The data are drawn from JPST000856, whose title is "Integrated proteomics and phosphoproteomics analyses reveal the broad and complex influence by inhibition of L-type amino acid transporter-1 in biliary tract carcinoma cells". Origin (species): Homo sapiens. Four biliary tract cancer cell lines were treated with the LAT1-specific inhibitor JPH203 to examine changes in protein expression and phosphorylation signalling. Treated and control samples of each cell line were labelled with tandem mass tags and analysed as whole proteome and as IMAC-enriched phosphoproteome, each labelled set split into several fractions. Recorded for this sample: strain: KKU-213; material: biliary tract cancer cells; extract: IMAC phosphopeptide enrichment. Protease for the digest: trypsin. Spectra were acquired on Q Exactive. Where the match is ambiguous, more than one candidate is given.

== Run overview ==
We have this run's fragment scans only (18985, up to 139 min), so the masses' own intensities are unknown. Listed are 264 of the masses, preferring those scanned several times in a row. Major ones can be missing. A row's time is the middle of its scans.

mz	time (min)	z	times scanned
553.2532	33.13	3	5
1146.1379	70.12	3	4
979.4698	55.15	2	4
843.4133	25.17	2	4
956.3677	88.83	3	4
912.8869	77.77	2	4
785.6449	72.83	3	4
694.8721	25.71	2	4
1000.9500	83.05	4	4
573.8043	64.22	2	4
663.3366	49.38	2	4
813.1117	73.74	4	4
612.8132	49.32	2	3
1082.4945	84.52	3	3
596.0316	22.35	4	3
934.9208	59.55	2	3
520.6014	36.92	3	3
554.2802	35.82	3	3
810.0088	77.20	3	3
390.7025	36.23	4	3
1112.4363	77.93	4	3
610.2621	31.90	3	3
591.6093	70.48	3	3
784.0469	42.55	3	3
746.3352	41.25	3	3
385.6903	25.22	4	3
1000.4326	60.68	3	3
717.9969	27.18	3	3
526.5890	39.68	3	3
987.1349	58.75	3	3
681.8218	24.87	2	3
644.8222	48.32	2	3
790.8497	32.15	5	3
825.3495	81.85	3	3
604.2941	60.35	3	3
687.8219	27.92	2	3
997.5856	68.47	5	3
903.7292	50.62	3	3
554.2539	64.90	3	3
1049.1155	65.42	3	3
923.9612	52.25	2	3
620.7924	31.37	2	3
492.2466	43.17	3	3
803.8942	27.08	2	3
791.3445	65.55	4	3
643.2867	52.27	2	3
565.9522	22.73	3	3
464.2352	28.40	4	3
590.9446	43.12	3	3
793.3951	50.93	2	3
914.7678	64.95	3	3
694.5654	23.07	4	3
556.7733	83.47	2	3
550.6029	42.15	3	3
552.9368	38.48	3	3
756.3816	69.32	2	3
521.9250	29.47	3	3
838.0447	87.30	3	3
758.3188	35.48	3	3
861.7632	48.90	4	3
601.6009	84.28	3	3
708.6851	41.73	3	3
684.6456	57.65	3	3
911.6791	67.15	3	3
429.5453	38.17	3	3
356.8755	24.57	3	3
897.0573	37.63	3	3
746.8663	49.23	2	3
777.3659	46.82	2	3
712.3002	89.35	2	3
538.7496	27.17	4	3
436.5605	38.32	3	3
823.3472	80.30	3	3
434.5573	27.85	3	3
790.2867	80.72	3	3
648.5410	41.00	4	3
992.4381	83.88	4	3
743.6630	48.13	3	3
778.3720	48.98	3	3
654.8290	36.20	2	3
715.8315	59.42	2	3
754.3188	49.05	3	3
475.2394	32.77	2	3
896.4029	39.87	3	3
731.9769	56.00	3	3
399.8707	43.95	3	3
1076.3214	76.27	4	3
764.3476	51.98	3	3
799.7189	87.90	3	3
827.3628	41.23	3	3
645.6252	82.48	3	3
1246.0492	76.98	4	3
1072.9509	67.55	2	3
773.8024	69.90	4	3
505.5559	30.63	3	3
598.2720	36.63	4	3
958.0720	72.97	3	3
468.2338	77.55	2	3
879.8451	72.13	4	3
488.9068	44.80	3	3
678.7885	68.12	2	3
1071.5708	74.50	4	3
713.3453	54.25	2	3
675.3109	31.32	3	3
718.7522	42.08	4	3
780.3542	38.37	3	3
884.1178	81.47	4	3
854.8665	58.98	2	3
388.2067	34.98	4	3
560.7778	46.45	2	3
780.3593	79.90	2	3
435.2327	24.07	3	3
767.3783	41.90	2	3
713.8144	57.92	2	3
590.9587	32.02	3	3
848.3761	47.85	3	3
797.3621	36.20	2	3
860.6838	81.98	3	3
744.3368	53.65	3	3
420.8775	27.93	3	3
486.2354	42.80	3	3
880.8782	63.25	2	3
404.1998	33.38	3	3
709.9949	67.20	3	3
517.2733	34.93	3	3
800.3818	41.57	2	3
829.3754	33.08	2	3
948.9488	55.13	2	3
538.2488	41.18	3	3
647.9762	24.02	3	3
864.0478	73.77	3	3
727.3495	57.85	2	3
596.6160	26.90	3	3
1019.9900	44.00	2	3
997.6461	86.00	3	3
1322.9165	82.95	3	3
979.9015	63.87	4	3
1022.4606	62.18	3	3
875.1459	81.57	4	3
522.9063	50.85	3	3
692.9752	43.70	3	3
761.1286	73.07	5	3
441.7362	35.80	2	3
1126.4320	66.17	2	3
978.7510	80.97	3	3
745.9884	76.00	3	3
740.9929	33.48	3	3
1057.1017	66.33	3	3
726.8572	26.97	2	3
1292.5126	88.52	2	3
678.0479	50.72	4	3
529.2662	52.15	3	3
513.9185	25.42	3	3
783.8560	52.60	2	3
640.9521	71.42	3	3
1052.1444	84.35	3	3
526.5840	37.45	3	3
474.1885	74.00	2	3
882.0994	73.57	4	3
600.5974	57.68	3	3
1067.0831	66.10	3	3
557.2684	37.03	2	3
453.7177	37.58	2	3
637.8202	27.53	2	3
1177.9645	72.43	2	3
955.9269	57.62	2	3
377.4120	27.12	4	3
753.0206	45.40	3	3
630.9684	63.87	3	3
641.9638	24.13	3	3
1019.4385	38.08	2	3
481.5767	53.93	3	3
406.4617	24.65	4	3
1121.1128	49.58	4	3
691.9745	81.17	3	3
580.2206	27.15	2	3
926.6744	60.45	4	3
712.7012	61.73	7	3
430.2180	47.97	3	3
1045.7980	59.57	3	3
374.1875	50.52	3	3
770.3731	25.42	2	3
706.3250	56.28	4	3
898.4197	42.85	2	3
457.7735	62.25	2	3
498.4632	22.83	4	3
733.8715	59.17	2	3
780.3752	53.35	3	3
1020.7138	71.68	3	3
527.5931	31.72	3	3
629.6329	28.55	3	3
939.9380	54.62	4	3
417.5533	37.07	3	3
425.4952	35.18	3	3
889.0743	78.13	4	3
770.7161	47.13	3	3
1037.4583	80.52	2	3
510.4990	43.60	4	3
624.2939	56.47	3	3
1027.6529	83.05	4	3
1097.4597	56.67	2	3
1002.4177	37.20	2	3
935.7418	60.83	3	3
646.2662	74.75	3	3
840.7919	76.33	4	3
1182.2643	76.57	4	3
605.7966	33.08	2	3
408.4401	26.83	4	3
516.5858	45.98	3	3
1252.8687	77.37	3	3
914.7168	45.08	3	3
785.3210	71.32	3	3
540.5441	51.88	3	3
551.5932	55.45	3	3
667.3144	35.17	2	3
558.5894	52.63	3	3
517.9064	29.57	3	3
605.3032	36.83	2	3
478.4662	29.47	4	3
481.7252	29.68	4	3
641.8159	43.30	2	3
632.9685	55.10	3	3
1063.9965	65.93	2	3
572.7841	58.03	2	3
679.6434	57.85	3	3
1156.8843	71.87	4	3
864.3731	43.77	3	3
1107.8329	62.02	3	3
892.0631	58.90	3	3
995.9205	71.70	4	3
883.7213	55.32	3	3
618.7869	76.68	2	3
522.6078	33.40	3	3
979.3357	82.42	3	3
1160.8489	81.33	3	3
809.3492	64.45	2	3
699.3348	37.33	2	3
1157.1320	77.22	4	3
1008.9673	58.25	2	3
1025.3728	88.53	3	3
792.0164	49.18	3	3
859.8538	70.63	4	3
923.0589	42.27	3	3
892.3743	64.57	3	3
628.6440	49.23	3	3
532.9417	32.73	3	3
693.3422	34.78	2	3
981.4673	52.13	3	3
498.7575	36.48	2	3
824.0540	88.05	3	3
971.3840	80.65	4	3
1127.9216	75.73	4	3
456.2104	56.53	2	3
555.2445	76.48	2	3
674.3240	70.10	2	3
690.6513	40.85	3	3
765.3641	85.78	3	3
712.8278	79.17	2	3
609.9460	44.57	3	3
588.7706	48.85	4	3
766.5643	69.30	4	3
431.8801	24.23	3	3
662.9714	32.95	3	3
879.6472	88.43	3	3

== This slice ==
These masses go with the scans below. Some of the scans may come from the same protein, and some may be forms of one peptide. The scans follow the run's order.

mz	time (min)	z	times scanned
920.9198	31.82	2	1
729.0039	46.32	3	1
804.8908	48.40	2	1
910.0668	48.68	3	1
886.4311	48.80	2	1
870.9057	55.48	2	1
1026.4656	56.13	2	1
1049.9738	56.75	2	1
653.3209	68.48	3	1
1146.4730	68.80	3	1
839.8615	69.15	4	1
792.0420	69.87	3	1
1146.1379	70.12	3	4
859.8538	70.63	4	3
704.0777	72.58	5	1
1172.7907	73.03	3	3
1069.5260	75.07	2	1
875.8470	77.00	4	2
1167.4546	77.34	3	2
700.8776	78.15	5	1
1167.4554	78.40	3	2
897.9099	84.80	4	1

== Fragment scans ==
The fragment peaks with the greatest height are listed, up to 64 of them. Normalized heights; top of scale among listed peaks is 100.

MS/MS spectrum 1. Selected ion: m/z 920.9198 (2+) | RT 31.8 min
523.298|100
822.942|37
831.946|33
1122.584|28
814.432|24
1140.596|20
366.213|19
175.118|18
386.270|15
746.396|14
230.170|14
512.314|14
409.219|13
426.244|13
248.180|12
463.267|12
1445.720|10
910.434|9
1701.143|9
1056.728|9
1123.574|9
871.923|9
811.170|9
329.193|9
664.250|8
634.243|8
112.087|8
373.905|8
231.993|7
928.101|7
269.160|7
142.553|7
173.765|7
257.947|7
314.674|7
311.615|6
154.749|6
Labelled peaks: 175.118 (y1); 329.193 (y3); 426.244 (y4); 523.298 (y5); 386.270 (b1); 910.434 (b7); 409.219 (y4-NH3); 746.396 (y8-H3PO4); 512.314 (b3-H3PO4); 871.923 (parent-H3PO4++); 112.087 (Imm-R-NH3); 230.170 (intact tag)
Call: (tmt)-RGS(ph)SAAASPGS(ph)PPPGR, 0.65 / (tmt)-RGSS(ph)AAASPGS(ph)PPPGR, 0.20 / (tmt)-RGSSAAAS(ph)PGS(ph)PPPGR, 0.10
Source protein: Serine/threonine-protein kinase 32C (STK32C, Q86UX6)

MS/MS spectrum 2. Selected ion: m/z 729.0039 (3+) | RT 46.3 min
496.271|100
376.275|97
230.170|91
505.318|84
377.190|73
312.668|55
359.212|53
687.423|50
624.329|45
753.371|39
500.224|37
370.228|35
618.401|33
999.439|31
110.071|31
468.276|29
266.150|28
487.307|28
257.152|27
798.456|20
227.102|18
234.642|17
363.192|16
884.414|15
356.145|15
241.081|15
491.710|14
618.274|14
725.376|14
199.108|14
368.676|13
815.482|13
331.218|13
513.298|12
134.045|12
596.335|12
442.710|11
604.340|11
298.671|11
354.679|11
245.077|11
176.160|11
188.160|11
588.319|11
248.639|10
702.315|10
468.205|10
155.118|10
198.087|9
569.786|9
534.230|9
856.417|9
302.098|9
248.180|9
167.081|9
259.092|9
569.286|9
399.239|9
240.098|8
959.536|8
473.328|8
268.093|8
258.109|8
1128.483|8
Labelled peaks: 376.275 (y1); 505.318 (y2); 618.401 (y3); 359.212 (b1); 496.271 (b2); 248.639 (b2++); 624.329 (b3); 312.668 (b3++); 753.371 (b4); 377.190 (b4++); 884.414 (b5); 442.710 (b5++); 999.439 (b6); 500.224 (b6++); 1128.483 (b7); 487.307 (y2-H2O); 687.423 (y4-H3PO4); 815.482 (y5-H3PO4); 959.536 (y7-H3PO4); 368.676 (b4-NH3++); 491.710 (b6-NH3++); 331.218 (a1); 468.276 (a2); 596.335 (a3); 725.376 (a4); 856.417 (a5); 240.098 (QE-H2O internal); 245.077 (DE internal); 258.109 (QE internal); 302.098 (DEG internal); 110.071 (Imm-H); 230.170 (intact tag)
Call: (tmt)-EHQEMDEGSQS(ph)LEK(tmt), 0.95
Source protein: Protein ELYS (AHCTF1, Q8WYP5)

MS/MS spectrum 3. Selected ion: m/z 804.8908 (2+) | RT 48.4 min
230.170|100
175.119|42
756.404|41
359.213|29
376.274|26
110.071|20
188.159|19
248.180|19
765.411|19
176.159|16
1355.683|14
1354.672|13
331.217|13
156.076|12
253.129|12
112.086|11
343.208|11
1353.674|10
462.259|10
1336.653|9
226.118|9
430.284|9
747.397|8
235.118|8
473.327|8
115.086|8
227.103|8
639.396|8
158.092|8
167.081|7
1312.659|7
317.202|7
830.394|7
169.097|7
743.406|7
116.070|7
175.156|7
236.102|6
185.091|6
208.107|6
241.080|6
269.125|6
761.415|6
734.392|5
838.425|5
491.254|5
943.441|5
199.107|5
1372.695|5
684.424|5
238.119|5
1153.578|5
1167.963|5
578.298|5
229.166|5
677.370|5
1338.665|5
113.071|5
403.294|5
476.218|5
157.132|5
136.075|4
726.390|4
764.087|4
Labelled peaks: nothing assigned
Call: no reliable match

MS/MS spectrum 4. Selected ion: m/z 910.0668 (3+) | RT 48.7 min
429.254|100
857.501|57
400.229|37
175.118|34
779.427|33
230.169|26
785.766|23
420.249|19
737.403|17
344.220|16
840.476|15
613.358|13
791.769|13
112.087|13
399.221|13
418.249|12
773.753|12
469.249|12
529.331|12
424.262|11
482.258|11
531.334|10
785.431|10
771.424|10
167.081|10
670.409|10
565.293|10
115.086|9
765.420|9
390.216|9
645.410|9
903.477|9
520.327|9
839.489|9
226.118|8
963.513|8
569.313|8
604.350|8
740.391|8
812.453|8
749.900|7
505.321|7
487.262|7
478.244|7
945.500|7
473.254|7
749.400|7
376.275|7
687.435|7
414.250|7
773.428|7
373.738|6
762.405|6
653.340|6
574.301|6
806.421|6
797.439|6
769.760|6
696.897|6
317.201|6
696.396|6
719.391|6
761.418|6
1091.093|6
Labelled peaks: 175.118 (y1); 400.229 (y3); 487.262 (y4); 797.439 (y7); 399.221 (y7++); 317.201 (b1); 418.249 (b2); 531.334 (b3); 687.435 (b4); 344.220 (b4++); 478.244 (b6++); 469.249 (y4-H2O); 779.427 (y7-H2O); 390.216 (y7-H2O++); 963.513 (y9-H3PO4); 482.258 (y9-H3PO4++); 670.409 (b4-NH3); 857.501 (b6-H3PO4); 429.254 (b6-H3PO4++); 574.301 (b8-H2O++); 653.340 (b10-H3PO4++); 226.118 (PQ internal); 112.087 (Imm-R-NH3); 230.169 (intact tag)
Call: (tmt)-STLRST(ph)PLAS(ph)PS(ph)PS(ph)PGRSPQR, 0.80 / (tmt)-STLRST(ph)PLAS(ph)PS(ph)PSPGRS(ph)PQR, 0.10 / (tmt)-STLRS(ph)TPLAS(ph)PS(ph)PS(ph)PGRSPQR, 0.05
Source protein: Protein ELYS (AHCTF1, Q8WYP5)

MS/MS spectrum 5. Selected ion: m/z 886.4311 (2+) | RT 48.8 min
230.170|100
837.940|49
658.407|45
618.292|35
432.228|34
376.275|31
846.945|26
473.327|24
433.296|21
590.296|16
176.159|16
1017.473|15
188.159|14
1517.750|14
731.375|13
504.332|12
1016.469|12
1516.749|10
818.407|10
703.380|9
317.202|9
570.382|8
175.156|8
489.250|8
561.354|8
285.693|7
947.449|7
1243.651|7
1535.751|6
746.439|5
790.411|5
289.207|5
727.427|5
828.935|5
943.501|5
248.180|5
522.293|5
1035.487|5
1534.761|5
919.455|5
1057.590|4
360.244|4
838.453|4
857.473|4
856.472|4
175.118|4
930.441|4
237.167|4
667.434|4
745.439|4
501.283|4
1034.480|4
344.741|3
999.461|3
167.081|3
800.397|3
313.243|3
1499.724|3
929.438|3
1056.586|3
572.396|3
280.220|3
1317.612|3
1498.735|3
Labelled peaks: 376.275 (y1); 433.296 (y2); 504.332 (y3); 561.354 (y4); 658.407 (y5); 745.439 (y6); 317.202 (b1); 432.228 (b2); 489.250 (b3); 618.292 (b4); 731.375 (b5); 727.427 (y6-H2O); 856.472 (y7-H2O); 943.501 (y8-H3PO4); 1056.586 (y9-H3PO4); 800.397 (b6-H3PO4); 929.438 (b7-H3PO4); 1016.469 (b8-H3PO4); 289.207 (a1); 590.296 (a4); 703.380 (a5); 230.170 (intact tag); 857.473 (y7-H2O isotope)
Call: (tmt)-SN(deam)GELS(ph)ESPGAGK(tmt), 0.90
Source protein: Nucleosome-remodeling factor subunit BPTF (BPTF, Q12830)

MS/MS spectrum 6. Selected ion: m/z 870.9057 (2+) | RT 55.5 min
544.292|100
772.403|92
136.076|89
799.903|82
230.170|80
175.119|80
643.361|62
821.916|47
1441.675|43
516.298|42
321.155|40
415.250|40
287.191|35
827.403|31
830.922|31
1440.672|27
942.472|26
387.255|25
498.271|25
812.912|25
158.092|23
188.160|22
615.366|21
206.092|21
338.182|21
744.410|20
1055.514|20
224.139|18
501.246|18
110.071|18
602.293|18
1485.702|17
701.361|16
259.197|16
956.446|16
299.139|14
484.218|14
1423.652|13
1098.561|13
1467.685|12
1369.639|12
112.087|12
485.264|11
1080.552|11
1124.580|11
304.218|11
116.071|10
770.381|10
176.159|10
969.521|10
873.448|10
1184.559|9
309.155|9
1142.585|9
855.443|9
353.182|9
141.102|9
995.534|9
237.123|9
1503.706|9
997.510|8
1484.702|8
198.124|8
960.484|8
Labelled peaks: 175.119 (y1); 338.182 (y2); 501.246 (y3); 602.293 (y4); 701.361 (y5); 287.191 (b1); 415.250 (b2); 544.292 (b3); 643.361 (b4); 772.403 (b5); 873.448 (b6); 158.092 (y1-NH3); 321.155 (y2-NH3); 484.218 (y3-NH3); 770.381 (y6-H3PO4); 855.443 (b6-H2O); 942.472 (b7-H3PO4); 1142.585 (b9-H3PO4); 259.197 (a1); 387.255 (a2); 516.298 (a3); 615.366 (a4); 744.410 (a5); 821.916 (parent-H3PO4++); 112.087 (Imm-R-NH3); 136.076 (Imm-Y); 230.170 (intact tag)
Call: (tmt)-GQEVETS(ph)VTYYR, 0.98
Source protein: Cytochrome b5 type B (CYB5B, O43169)

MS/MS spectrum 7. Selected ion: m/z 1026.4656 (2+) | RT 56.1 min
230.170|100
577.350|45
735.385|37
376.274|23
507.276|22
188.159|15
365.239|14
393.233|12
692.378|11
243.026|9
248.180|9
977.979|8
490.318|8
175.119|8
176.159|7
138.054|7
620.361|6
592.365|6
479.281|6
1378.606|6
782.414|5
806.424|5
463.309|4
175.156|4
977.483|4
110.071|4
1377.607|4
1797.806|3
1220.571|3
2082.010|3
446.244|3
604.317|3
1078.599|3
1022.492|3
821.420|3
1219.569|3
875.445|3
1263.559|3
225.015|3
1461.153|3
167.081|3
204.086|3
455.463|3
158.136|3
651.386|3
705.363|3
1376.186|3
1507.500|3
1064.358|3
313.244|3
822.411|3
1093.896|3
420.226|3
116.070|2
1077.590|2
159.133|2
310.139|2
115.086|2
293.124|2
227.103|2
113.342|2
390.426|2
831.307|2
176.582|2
Labelled peaks: 376.274 (y1); 490.318 (y2); 577.350 (y3); 692.378 (y4); 821.420 (y5); 393.233 (b1); 507.276 (b2); 620.361 (b3); 735.385 (b4); 806.424 (b5); 1219.569 (y9-H3PO4); 875.445 (b6-H3PO4); 1377.607 (b10-H3PO4); 365.239 (a1); 479.281 (a2); 592.365 (a3); 977.483 (parent-H3PO4++); 230.170 (intact tag); 977.979 (parent-H3PO4++ isotope); 1220.571 (y9-H3PO4 isotope); 1378.606 (b10-H3PO4 isotope)
Call: (tmt)-YNLDAS(ph)EEEDSNK(tmt), 0.99
Source protein: Isoform 2 of Zinc finger Ran-binding domain-containing protein 2 (ZRANB2, O95218-2) (or a close relative)

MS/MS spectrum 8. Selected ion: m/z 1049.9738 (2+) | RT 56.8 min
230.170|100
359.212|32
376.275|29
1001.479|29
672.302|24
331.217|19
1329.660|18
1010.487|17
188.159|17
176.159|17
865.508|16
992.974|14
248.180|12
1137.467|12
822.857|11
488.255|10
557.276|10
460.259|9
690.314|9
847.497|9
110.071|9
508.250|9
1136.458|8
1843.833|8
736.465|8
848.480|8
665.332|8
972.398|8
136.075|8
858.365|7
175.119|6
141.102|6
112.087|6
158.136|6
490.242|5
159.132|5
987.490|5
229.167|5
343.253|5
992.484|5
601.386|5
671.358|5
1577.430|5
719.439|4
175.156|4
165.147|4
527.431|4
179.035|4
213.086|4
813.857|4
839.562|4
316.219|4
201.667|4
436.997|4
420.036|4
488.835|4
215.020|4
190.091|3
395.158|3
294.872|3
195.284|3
Labelled peaks: 376.275 (y1); 736.465 (y4); 865.508 (y5); 1329.660 (y9); 665.332 (y9++); 359.212 (b1); 488.255 (b2); 719.439 (y4-NH3); 847.497 (y5-H2O); 848.480 (y5-NH3); 557.276 (b3-H3PO4); 672.302 (b4-H3PO4); 858.365 (b6-H3PO4); 1136.458 (b8-H3PO4); 331.217 (a1); 460.259 (a2); 490.242 (EFGR internal); 112.087 (Imm-R-NH3); 136.075 (Imm-Y); 230.170 (intact tag); 1137.467 (b8-H3PO4 isotope)
Call: (tmt)-EES(ph)DGEYDEFGRK(tmt), 0.99
Source protein: Isoform 2 of Zinc finger Ran-binding domain-containing protein 2 (ZRANB2, O95218-2) (or a close relative)

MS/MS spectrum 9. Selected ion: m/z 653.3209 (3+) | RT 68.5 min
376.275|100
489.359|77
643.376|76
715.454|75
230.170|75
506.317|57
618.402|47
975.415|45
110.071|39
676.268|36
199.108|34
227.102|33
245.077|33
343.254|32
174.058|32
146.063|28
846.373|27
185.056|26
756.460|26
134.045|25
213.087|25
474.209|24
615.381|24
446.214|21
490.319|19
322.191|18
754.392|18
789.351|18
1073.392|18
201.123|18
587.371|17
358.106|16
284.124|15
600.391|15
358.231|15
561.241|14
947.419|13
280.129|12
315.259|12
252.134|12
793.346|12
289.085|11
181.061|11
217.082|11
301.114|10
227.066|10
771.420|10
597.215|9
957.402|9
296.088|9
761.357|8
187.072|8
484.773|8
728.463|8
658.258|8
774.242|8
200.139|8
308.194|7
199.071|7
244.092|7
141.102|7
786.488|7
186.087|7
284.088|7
Labelled peaks: 376.275 (y1); 489.359 (y2); 618.402 (y3); 715.454 (y4); 358.231 (y4++); 786.488 (y5); 774.242 (b7); 1073.392 (b10); 600.391 (y3-H2O); 280.129 (b3-H3PO4); 474.209 (b5-H3PO4); 561.241 (b6-H3PO4); 676.268 (b7-H3PO4); 789.351 (b8-H3PO4); 846.373 (b9-H3PO4); 975.415 (b10-H3PO4); 110.071 (Imm-H); 230.170 (intact tag)
Call: (ac)-AS(ph)PGHSDLGEVAPEIK(tmt), 0.98
Source protein: Isoform 2 of Up-regulator of cell proliferation (URGCP, Q8TCY9-2)

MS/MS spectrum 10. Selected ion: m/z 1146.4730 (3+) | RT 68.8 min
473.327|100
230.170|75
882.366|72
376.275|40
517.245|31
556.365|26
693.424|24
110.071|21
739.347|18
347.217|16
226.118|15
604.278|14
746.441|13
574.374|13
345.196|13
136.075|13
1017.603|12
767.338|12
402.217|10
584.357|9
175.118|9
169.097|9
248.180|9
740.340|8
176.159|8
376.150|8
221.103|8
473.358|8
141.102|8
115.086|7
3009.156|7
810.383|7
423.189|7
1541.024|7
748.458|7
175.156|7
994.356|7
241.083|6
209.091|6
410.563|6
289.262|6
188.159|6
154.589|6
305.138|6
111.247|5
Labelled peaks: 376.275 (y1); 473.327 (y2); 345.196 (b1); 402.217 (b2); 517.245 (b3); 604.278 (b4); 767.338 (b5); 882.366 (b6); 556.365 (y3-H3PO4); 693.424 (y4-H3PO4); 347.217 (y4-H3PO4++); 1017.603 (y7-H3PO4); 739.347 (a5); 226.118 (PQ internal); 376.150 (YDP internal); 110.071 (Imm-H); 136.075 (Imm-Y); 230.170 (intact tag)
Call: (tmt)-DGDSYDPYDFS(ph)DTEEEM(ox)PQVHT(ph)PK(tmt) at M+1, 0.40 / (tmt)-DGDSYDPY(ph)DFSDTEEEM(ox)PQVHT(ph)PK(tmt) at M+1, 0.25 / (tmt)-DGDSYDPYDFSDT(ph)EEEM(ox)PQVHT(ph)PK(tmt) at M+1, 0.25
Source protein: DNA replication licensing factor MCM3 (MCM3, P25205)

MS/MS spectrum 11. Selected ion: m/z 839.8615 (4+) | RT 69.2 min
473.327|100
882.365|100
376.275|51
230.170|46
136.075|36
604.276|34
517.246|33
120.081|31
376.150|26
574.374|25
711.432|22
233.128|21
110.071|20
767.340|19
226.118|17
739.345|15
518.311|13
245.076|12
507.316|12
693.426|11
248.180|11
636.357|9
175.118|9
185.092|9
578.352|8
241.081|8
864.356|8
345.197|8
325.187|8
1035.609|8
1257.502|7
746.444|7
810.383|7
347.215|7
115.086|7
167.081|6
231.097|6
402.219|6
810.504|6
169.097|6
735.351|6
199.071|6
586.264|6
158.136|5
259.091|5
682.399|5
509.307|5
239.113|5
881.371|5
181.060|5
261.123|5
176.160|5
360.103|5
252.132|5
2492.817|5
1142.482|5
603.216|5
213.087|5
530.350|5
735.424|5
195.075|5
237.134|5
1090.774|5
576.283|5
Labelled peaks: 376.275 (y1); 473.327 (y2); 574.374 (y3); 711.432 (y4); 810.504 (y5); 1035.609 (y7); 518.311 (y7++); 345.197 (b1); 402.219 (b2); 517.246 (b3); 604.276 (b4); 767.340 (b5); 882.365 (b6); 1142.482 (b8); 1257.502 (b9); 693.426 (y4-H2O); 347.215 (y4-H2O++); 509.307 (y7-H2O++); 586.264 (b4-H2O); 864.356 (b6-H2O); 576.283 (a4); 739.345 (a5); 185.092 (DP-CO internal); 213.087 (DP internal); 226.118 (PQ internal); 231.097 (TE internal); 233.128 (PY-CO internal); 237.134 (VH internal); 239.113 (HT internal); 241.081 (EE-H2O internal); 259.091 (EE internal); 261.123 (PY internal); 325.187 (PQV internal); 376.150 (YDP internal); 110.071 (Imm-H); 120.081 (Imm-F); 136.075 (Imm-Y); 230.170 (intact tag)
Call: (tmt)-DGDSYDPYDFS(ph)DTEEEM(ox)PQVHTPK(tmt), 0.60 / (tmt)-DGDSYDPYDFSDT(ph)EEEM(ox)PQVHTPK(tmt), 0.35
Source protein: DNA replication licensing factor MCM3 (MCM3, P25205)

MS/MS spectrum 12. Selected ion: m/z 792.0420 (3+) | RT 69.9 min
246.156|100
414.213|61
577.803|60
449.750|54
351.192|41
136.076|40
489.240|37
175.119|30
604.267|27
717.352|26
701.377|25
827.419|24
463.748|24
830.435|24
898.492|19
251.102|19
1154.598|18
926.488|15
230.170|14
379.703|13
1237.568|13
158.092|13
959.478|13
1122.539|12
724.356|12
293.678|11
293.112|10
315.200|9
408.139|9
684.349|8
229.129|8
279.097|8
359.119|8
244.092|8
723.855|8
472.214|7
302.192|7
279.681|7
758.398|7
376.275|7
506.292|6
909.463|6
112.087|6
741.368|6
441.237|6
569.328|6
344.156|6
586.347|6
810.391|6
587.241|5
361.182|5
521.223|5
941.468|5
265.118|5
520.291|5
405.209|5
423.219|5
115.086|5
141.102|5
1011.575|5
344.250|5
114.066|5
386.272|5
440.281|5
Labelled peaks: 175.119 (y1); 246.156 (y2); 361.182 (y3); 489.240 (y4); 604.267 (y5); 717.352 (y6); 830.435 (y7); 959.478 (y8); 1122.539 (y9); 1237.568 (y10); 386.272 (b1); 586.347 (b3); 293.678 (b3++); 701.377 (b4); 351.192 (b4++); 758.398 (b5); 379.703 (b5++); 158.092 (y1-NH3); 229.129 (y2-NH3); 344.156 (y3-NH3); 472.214 (y4-NH3); 587.241 (y5-NH3); 941.468 (y8-H2O); 440.281 (b2-NH3); 569.328 (b3-NH3); 684.349 (b4-NH3); 741.368 (b5-NH3); 827.419 (b6-H3PO4); 414.213 (b6-H3PO4++); 926.488 (b7-H3PO4); 463.748 (b7-H3PO4++); 520.291 (b8-H3PO4++); 1154.598 (b9-H3PO4); 577.803 (b9-H3PO4++); 723.855 (b11-H3PO4++); 244.092 (DQ internal); 251.102 (DY-CO internal); 265.118 (YE-CO internal); 279.097 (DY internal); 293.112 (YE internal); 359.119 (DQD internal); 408.139 (DYE internal); 521.223 (IDYE internal); 112.087 (Imm-R-NH3); 136.076 (Imm-Y); 230.170 (intact tag); 724.356 (b11-H3PO4++ isotope)
Call: (tmt)-RAEDGS(ph)VIDYELIDQDAR, 0.99
Source protein: Annexin A2 (ANXA2, P07355)

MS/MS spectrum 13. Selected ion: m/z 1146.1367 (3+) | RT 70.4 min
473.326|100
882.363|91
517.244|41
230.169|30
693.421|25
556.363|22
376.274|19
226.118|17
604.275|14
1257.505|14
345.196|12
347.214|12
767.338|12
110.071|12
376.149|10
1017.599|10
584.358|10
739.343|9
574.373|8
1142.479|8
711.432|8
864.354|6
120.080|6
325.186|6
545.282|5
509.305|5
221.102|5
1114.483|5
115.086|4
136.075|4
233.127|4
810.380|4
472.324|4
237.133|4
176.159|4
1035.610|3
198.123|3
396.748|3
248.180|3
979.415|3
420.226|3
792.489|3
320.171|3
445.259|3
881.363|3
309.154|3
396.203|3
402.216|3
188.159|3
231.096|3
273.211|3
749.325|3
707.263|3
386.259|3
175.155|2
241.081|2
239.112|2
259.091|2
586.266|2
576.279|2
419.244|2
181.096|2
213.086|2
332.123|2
Labelled peaks: 376.274 (y1); 473.326 (y2); 396.203 (y4++); 345.196 (b1); 402.216 (b2); 517.244 (b3); 604.275 (b4); 767.338 (b5); 882.363 (b6); 979.415 (b7); 1142.479 (b8); 1257.505 (b9); 556.363 (y3-H3PO4); 693.421 (y4-H3PO4); 347.214 (y4-H3PO4++); 792.489 (y5-H3PO4); 396.748 (y5-H3PO4++); 1017.599 (y7-H3PO4); 509.305 (y7-H3PO4++); 586.266 (b4-H2O); 749.325 (b5-H2O); 864.354 (b6-H2O); 576.279 (a4); 739.343 (a5); 1114.483 (a8); 198.123 (PQ-CO internal); 213.086 (DP internal); 226.118 (PQ internal); 231.096 (TE internal); 237.133 (VH internal); 241.081 (EE-H2O internal); 259.091 (EE internal); 325.186 (PQV internal); 376.149 (YDP internal); 110.071 (Imm-H); 120.080 (Imm-F); 136.075 (Imm-Y); 230.169 (intact tag)
Call: (tmt)-DGDSYDPYDFS(ph)DTEEEM(ox)PQVHT(ph)PK(tmt), 0.55 / (tmt)-DGDSYDPYDFSDT(ph)EEEM(ox)PQVHT(ph)PK(tmt), 0.45
Source protein: DNA replication licensing factor MCM3 (MCM3, P25205)

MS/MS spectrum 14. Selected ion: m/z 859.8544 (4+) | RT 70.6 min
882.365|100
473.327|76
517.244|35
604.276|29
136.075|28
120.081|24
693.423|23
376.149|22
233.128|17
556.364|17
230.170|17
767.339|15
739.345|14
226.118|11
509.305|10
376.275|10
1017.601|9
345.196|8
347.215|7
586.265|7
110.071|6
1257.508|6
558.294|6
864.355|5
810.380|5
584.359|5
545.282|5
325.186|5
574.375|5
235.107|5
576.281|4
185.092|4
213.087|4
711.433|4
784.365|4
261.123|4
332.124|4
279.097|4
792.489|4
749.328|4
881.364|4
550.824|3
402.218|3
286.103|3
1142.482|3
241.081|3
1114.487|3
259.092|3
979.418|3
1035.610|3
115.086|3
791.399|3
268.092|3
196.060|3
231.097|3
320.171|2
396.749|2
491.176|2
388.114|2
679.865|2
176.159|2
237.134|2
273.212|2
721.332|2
Labelled peaks: 376.275 (y1); 473.327 (y2); 791.399 (y4); 558.294 (y7++); 345.196 (b1); 402.218 (b2); 517.244 (b3); 604.276 (b4); 767.339 (b5); 882.365 (b6); 979.418 (b7); 1142.482 (b8); 1257.508 (b9); 556.364 (y3-H3PO4); 693.423 (y4-H3PO4); 347.215 (y4-H3PO4++); 792.489 (y5-H3PO4); 396.749 (y5-H3PO4++); 1017.601 (y7-H3PO4); 509.305 (y7-H3PO4++); 586.265 (b4-H2O); 749.328 (b5-H2O); 864.355 (b6-H2O); 576.281 (a4); 739.345 (a5); 1114.487 (a8); 185.092 (DP-CO internal); 213.087 (DP internal); 226.118 (PQ internal); 231.097 (TE internal); 233.128 (PY-CO internal); 237.134 (VH internal); 241.081 (EE-H2O internal); 259.092 (EE internal); 261.123 (PY internal); 279.097 (YD internal); 325.186 (PQV internal); 376.149 (YDP internal); 491.176 (DPYD internal); 110.071 (Imm-H); 120.081 (Imm-F); 136.075 (Imm-Y); 230.170 (intact tag)
Call: (tmt)-DGDSYDPYDFS(ph)DTEEEM(ox)PQVHT(ph)PK(tmt), 0.60 / (tmt)-DGDSYDPYDFSDT(ph)EEEM(ox)PQVHT(ph)PK(tmt), 0.40
Source protein: DNA replication licensing factor MCM3 (MCM3, P25205)

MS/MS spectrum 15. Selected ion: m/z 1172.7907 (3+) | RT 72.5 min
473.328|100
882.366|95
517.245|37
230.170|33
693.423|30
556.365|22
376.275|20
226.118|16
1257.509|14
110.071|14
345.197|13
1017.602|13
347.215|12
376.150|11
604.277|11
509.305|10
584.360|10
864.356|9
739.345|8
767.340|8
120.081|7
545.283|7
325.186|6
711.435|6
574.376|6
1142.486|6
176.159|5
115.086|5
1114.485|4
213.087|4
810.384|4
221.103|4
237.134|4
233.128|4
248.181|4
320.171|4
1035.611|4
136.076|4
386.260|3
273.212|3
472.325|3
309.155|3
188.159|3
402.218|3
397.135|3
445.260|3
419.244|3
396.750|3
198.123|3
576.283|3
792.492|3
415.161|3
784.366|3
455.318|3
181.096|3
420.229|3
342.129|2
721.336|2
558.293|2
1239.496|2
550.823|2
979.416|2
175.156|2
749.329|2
Labelled peaks: nothing assigned
Call: unknown

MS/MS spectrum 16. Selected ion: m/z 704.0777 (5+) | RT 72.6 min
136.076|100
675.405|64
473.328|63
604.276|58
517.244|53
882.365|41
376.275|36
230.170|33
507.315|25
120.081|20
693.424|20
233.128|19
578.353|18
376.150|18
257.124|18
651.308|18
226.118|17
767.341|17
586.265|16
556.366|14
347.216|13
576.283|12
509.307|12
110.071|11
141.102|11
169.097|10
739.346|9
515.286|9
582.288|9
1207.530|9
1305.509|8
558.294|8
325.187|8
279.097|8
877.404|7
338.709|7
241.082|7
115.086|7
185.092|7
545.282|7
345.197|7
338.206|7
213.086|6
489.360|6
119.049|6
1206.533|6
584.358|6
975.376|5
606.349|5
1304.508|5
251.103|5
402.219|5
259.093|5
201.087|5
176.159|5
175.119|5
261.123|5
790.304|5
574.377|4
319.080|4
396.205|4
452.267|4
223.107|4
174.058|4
Labelled peaks: 376.275 (y1); 473.328 (y2); 396.205 (y4++); 558.294 (y7++); 345.197 (b1); 402.219 (b2); 517.244 (b3); 604.276 (b4); 767.341 (b5); 882.365 (b6); 556.366 (y3-H3PO4); 693.424 (y4-H3PO4); 347.216 (y4-H3PO4++); 509.307 (y7-H3PO4++); 586.265 (b4-H2O); 576.283 (a4); 739.346 (a5); 185.092 (DP-CO internal); 213.086 (DP internal); 223.107 (SY-CO internal); 226.118 (PQ internal); 233.128 (PY-CO internal); 241.082 (EE-H2O internal); 251.103 (SY internal); 259.093 (EE internal); 261.123 (PY internal); 279.097 (YD internal); 319.080 (HT(ph) internal); 325.187 (PQV internal); 376.150 (YDP internal); 110.071 (Imm-H); 120.081 (Imm-F); 136.076 (Imm-Y); 230.170 (intact tag)
Call: (tmt)-DGDSYDPYDFS(ph)DT(ph)EEEM(ox)PQVHT(ph)PK(tmt), 0.40 / (tmt)-DGDSYDPY(ph)DFS(ph)DTEEEM(ox)PQVHT(ph)PK(tmt), 0.25 / (tmt)-DGDSYDPY(ph)DFSDT(ph)EEEM(ox)PQVHT(ph)PK(tmt), 0.20
Source protein: DNA replication licensing factor MCM3 (MCM3, P25205)

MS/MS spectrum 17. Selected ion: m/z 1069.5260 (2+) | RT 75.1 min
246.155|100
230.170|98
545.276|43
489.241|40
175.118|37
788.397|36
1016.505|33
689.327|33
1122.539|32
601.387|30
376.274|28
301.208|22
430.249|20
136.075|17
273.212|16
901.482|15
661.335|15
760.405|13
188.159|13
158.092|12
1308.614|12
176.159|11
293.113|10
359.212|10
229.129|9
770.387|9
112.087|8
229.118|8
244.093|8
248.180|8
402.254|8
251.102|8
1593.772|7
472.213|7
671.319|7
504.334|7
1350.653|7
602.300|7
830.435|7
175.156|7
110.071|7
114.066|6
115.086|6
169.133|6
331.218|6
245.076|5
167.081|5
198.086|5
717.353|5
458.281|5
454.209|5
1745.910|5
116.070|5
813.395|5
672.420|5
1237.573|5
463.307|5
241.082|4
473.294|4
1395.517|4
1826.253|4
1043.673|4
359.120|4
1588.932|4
Compared with scan 12, this peptide measures about 236.07 Da lighter. Shared peaks include scan 12's y1, y2, y4, y6, y7, y9 and y10.
Labelled peaks: 175.118 (y1); 246.155 (y2); 489.241 (y4); 717.353 (y6); 830.435 (y7); 1122.539 (y9); 1237.573 (y10); 1350.653 (y11); 1593.772 (y14); 301.208 (b1); 430.249 (b2); 545.276 (b3); 602.300 (b4); 689.327 (b5); 788.397 (b6); 901.482 (b7); 1016.505 (b8); 1308.614 (b10); 158.092 (y1-NH3); 229.129 (y2-NH3); 472.213 (y4-NH3); 671.319 (b5-H2O); 770.387 (b6-H2O); 273.212 (a1); 402.254 (a2); 661.335 (a5); 760.405 (a6); 229.118 (ID internal); 244.093 (DQ internal); 245.076 (ED internal); 293.113 (YE internal); 359.120 (DQD internal); 112.087 (Imm-R-NH3); 136.075 (Imm-Y); 230.170 (intact tag)
Call: (tmt)-AEDGSVIDYELIDQDAR, 0.99
Source protein: Annexin A2 (ANXA2, P07355)

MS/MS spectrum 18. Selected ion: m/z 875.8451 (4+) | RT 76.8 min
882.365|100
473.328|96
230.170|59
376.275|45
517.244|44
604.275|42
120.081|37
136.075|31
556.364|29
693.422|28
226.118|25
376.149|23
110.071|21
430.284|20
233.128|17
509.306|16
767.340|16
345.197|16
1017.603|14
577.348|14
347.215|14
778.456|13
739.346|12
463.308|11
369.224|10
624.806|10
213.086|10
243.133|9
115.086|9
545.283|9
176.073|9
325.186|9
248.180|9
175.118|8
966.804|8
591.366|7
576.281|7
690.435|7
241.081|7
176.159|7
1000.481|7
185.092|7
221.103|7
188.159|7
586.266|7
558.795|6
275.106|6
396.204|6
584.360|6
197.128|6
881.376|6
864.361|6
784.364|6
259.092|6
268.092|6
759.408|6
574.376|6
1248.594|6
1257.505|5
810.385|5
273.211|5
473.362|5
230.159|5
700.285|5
Labelled peaks: 376.275 (y1); 473.328 (y2); 396.204 (y4++); 345.197 (b1); 517.244 (b3); 604.275 (b4); 767.340 (b5); 882.365 (b6); 1257.505 (b9); 556.364 (y3-H3PO4); 693.422 (y4-H3PO4); 347.215 (y4-H3PO4++); 1017.603 (y7-H3PO4); 509.306 (y7-H3PO4++); 586.266 (b4-H2O); 864.361 (b6-H2O); 576.281 (a4); 739.346 (a5); 185.092 (DP-CO internal); 213.086 (DP internal); 226.118 (PQ internal); 241.081 (EE-H2O internal); 259.092 (EE internal); 325.186 (PQV internal); 376.149 (YDP internal); 110.071 (Imm-H); 120.081 (Imm-F); 136.075 (Imm-Y); 230.170 (intact tag)
Call: (tmt)-DGDSYDPYDFS(ph)DT(ph)EEEMPQVHT(ph)PK(tmt), 0.70
Source protein: DNA replication licensing factor MCM3 (MCM3, P25205), if the peptide is right

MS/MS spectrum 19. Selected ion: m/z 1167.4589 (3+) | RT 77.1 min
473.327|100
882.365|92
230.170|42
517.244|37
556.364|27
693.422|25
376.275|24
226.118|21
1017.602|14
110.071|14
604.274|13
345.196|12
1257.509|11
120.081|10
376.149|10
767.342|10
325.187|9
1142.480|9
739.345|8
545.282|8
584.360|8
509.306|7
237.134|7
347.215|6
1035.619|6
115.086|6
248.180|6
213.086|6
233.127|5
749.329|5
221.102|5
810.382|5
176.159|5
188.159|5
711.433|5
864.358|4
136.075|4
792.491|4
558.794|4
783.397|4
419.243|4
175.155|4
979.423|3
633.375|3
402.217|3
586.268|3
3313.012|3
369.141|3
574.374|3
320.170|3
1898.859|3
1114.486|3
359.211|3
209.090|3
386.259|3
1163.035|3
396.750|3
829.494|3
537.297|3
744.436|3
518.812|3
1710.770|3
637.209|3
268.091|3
Labelled peaks: 376.275 (y1); 473.327 (y2); 345.196 (b1); 402.217 (b2); 517.244 (b3); 604.274 (b4); 767.342 (b5); 882.365 (b6); 979.423 (b7); 1142.480 (b8); 1257.509 (b9); 556.364 (y3-H3PO4); 693.422 (y4-H3PO4); 347.215 (y4-H3PO4++); 792.491 (y5-H3PO4); 396.750 (y5-H3PO4++); 1017.602 (y7-H3PO4); 509.306 (y7-H3PO4++); 586.268 (b4-H2O); 749.329 (b5-H2O); 864.358 (b6-H2O); 739.345 (a5); 1114.486 (a8); 213.086 (DP internal); 226.118 (PQ internal); 237.134 (VH internal); 325.187 (PQV internal); 376.149 (YDP internal); 110.071 (Imm-H); 120.081 (Imm-F); 136.075 (Imm-Y); 230.170 (intact tag)
Call: (tmt)-DGDSYDPYDFS(ph)DT(ph)EEEMPQVHT(ph)PK(tmt), 0.98
Source protein: DNA replication licensing factor MCM3 (MCM3, P25205)

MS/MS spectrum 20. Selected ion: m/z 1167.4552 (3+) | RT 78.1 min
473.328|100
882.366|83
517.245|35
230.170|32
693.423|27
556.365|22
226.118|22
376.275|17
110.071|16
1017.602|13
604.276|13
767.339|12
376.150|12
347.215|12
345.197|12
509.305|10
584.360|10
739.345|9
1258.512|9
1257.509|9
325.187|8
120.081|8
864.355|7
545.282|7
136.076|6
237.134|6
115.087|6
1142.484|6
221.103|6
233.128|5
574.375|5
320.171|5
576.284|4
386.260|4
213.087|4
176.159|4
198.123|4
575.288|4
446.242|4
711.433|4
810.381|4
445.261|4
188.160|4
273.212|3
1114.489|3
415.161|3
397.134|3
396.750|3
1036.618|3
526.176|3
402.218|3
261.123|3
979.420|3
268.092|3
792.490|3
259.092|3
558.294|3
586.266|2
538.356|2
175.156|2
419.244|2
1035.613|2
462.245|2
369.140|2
Labelled peaks: nothing assigned
Call: unassigned

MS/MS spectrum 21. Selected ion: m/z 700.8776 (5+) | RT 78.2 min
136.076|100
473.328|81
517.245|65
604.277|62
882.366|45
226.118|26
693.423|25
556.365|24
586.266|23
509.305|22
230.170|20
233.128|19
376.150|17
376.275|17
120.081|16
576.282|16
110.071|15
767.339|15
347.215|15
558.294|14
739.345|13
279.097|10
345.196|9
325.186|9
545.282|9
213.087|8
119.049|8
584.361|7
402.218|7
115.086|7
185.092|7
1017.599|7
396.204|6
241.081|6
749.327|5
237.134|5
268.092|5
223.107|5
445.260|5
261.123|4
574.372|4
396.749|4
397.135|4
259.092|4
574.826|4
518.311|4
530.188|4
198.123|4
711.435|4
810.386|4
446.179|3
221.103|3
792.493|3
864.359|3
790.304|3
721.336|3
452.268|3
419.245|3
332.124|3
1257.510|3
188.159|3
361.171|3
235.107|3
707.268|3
The same neutral mass as scan 19, at another charge. The peaks in common include that scan's b2, b3, b4, b5, b6, b9, y1 and y2.
Labelled peaks: 376.275 (y1); 473.328 (y2); 396.204 (y4++); 558.294 (y7++); 345.196 (b1); 402.218 (b2); 517.245 (b3); 604.277 (b4); 767.339 (b5); 882.366 (b6); 1257.510 (b9); 556.365 (y3-H3PO4); 693.423 (y4-H3PO4); 347.215 (y4-H3PO4++); 792.493 (y5-H3PO4); 396.749 (y5-H3PO4++); 1017.599 (y7-H3PO4); 509.305 (y7-H3PO4++); 574.826 (y8-H3PO4++); 586.266 (b4-H2O); 749.327 (b5-H2O); 864.359 (b6-H2O); 576.282 (a4); 739.345 (a5); 185.092 (DP-CO internal); 198.123 (PQ-CO internal); 213.087 (DP internal); 226.118 (PQ internal); 233.128 (PY-CO internal); 237.134 (VH internal); 241.081 (EE-H2O internal); 259.092 (EE internal); 261.123 (PY internal); 279.097 (YD internal); 325.186 (PQV internal); 376.150 (YDP internal); 110.071 (Imm-H); 120.081 (Imm-F); 136.076 (Imm-Y); 230.170 (intact tag)
Call: (tmt)-DGDSYDPYDFS(ph)DT(ph)EEEMPQVHT(ph)PK(tmt), 0.80 / (tmt)-DGDSYDPY(ph)DFS(ph)DTEEEMPQVHT(ph)PK(tmt), 0.05
Source protein: DNA replication licensing factor MCM3 (MCM3, P25205)

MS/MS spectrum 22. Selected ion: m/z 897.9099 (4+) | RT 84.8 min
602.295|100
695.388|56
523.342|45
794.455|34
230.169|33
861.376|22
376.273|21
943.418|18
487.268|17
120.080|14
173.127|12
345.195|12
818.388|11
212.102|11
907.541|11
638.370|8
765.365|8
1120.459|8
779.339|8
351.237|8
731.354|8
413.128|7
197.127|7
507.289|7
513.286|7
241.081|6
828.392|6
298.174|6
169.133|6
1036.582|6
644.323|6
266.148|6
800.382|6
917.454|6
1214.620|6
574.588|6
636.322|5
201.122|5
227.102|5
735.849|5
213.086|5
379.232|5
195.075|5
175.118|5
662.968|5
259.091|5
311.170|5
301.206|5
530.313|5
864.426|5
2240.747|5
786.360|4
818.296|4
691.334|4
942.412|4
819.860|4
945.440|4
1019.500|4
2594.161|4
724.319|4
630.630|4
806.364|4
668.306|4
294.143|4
Labelled peaks: 376.273 (y1); 523.342 (y2); 638.370 (y3); 695.388 (y4); 794.455 (y5); 907.541 (y6); 1036.582 (y7); 301.206 (b1); 487.268 (b3); 602.295 (b4); 828.392 (b6); 943.418 (b7); 169.133 (PV-CO internal); 173.127 (SI-CO internal); 197.127 (PV internal); 201.122 (SI internal); 213.086 (DP internal); 227.102 (PE internal); 241.081 (EE-H2O internal); 259.091 (EE internal); 120.080 (Imm-F); 230.169 (intact tag)
Call: (tmt)-AADDPEN(deam)GERES(ph)HT(ph)PVSIQEEIVGDFK(tmt), 0.90
Source protein: Nucleosome-remodeling factor subunit BPTF (BPTF, Q12830)

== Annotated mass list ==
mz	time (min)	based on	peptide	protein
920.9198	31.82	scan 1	(tmt)-RGS(ph)SAAASPGS(ph)PPPGR (site uncertain)	STK32C
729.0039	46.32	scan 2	(tmt)-EHQEMDEGSQS(ph)LEK(tmt)	AHCTF1
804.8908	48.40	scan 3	unknown	-
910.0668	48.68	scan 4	(tmt)-STLRST(ph)PLAS(ph)PS(ph)PS(ph)PGRSPQR (site uncertain)	AHCTF1
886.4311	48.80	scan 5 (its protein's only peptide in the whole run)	(tmt)-SN(deam)GELS(ph)ESPGAGK(tmt)	BPTF (rests on one peptide)
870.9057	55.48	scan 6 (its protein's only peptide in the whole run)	(tmt)-GQEVETS(ph)VTYYR	CYB5B (rests on one peptide)
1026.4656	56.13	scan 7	(tmt)-YNLDAS(ph)EEEDSNK(tmt)	ZRANB2 (or a close relative)
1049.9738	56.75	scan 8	(tmt)-EES(ph)DGEYDEFGRK(tmt)	ZRANB2 (or a close relative)
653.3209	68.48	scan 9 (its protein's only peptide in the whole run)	(ac)-AS(ph)PGHSDLGEVAPEIK(tmt)	URGCP (rests on one peptide)
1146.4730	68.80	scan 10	(tmt)-DGDSYDPYDFS(ph)DTEEEM(ox)PQVHT(ph)PK(tmt) at M+1 (site uncertain)	MCM3
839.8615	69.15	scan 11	(tmt)-DGDSYDPYDFS(ph)DTEEEM(ox)PQVHTPK(tmt) (site uncertain)	MCM3
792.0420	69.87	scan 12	(tmt)-RAEDGS(ph)VIDYELIDQDAR	ANXA2
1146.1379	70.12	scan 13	(tmt)-DGDSYDPYDFS(ph)DTEEEM(ox)PQVHT(ph)PK(tmt) (site uncertain)	MCM3
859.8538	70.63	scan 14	(tmt)-DGDSYDPYDFS(ph)DTEEEM(ox)PQVHT(ph)PK(tmt) (site uncertain)	MCM3
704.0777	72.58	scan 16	(tmt)-DGDSYDPYDFS(ph)DT(ph)EEEM(ox)PQVHT(ph)PK(tmt) (site uncertain)	MCM3
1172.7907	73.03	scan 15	unknown	-
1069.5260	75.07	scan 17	(tmt)-AEDGSVIDYELIDQDAR	ANXA2
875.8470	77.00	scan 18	(tmt)-DGDSYDPYDFS(ph)DT(ph)EEEMPQVHT(ph)PK(tmt) (uncertain)	MCM3, if the peptide is right
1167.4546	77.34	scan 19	(tmt)-DGDSYDPYDFS(ph)DT(ph)EEEMPQVHT(ph)PK(tmt)	MCM3
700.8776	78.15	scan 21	(tmt)-DGDSYDPYDFS(ph)DT(ph)EEEMPQVHT(ph)PK(tmt) (site uncertain)	MCM3
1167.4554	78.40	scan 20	unknown	-
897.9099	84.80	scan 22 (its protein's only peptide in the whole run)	(tmt)-AADDPEN(deam)GERES(ph)HT(ph)PVSIQEEIVGDFK(tmt)	BPTF (rests on one peptide)

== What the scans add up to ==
- Scans 2 and 4: 2 peptides of Protein ELYS (AHCTF1, Q8WYP5). These scans cover residues 1205-1225 and 1287-1300 of its 2266 residues.
- Scans 5 and 22: 2 peptides of Nucleosome-remodeling factor subunit BPTF (BPTF, Q12830). These scans cover residues 726-752 and 756-768 of its 3046 residues.
- Scans 7 and 8: 2 peptides of Isoform 2 of Zinc finger Ran-binding domain-containing protein 2 (ZRANB2, O95218-2). These scans cover residues 118-130 and 183-195 of its 320 residues. Each could also come from a close relative.
- Scans 12 and 17: 2 peptides of Annexin A2 (ANXA2, P07355). These scans cover residues 179-196 of its 339 residues.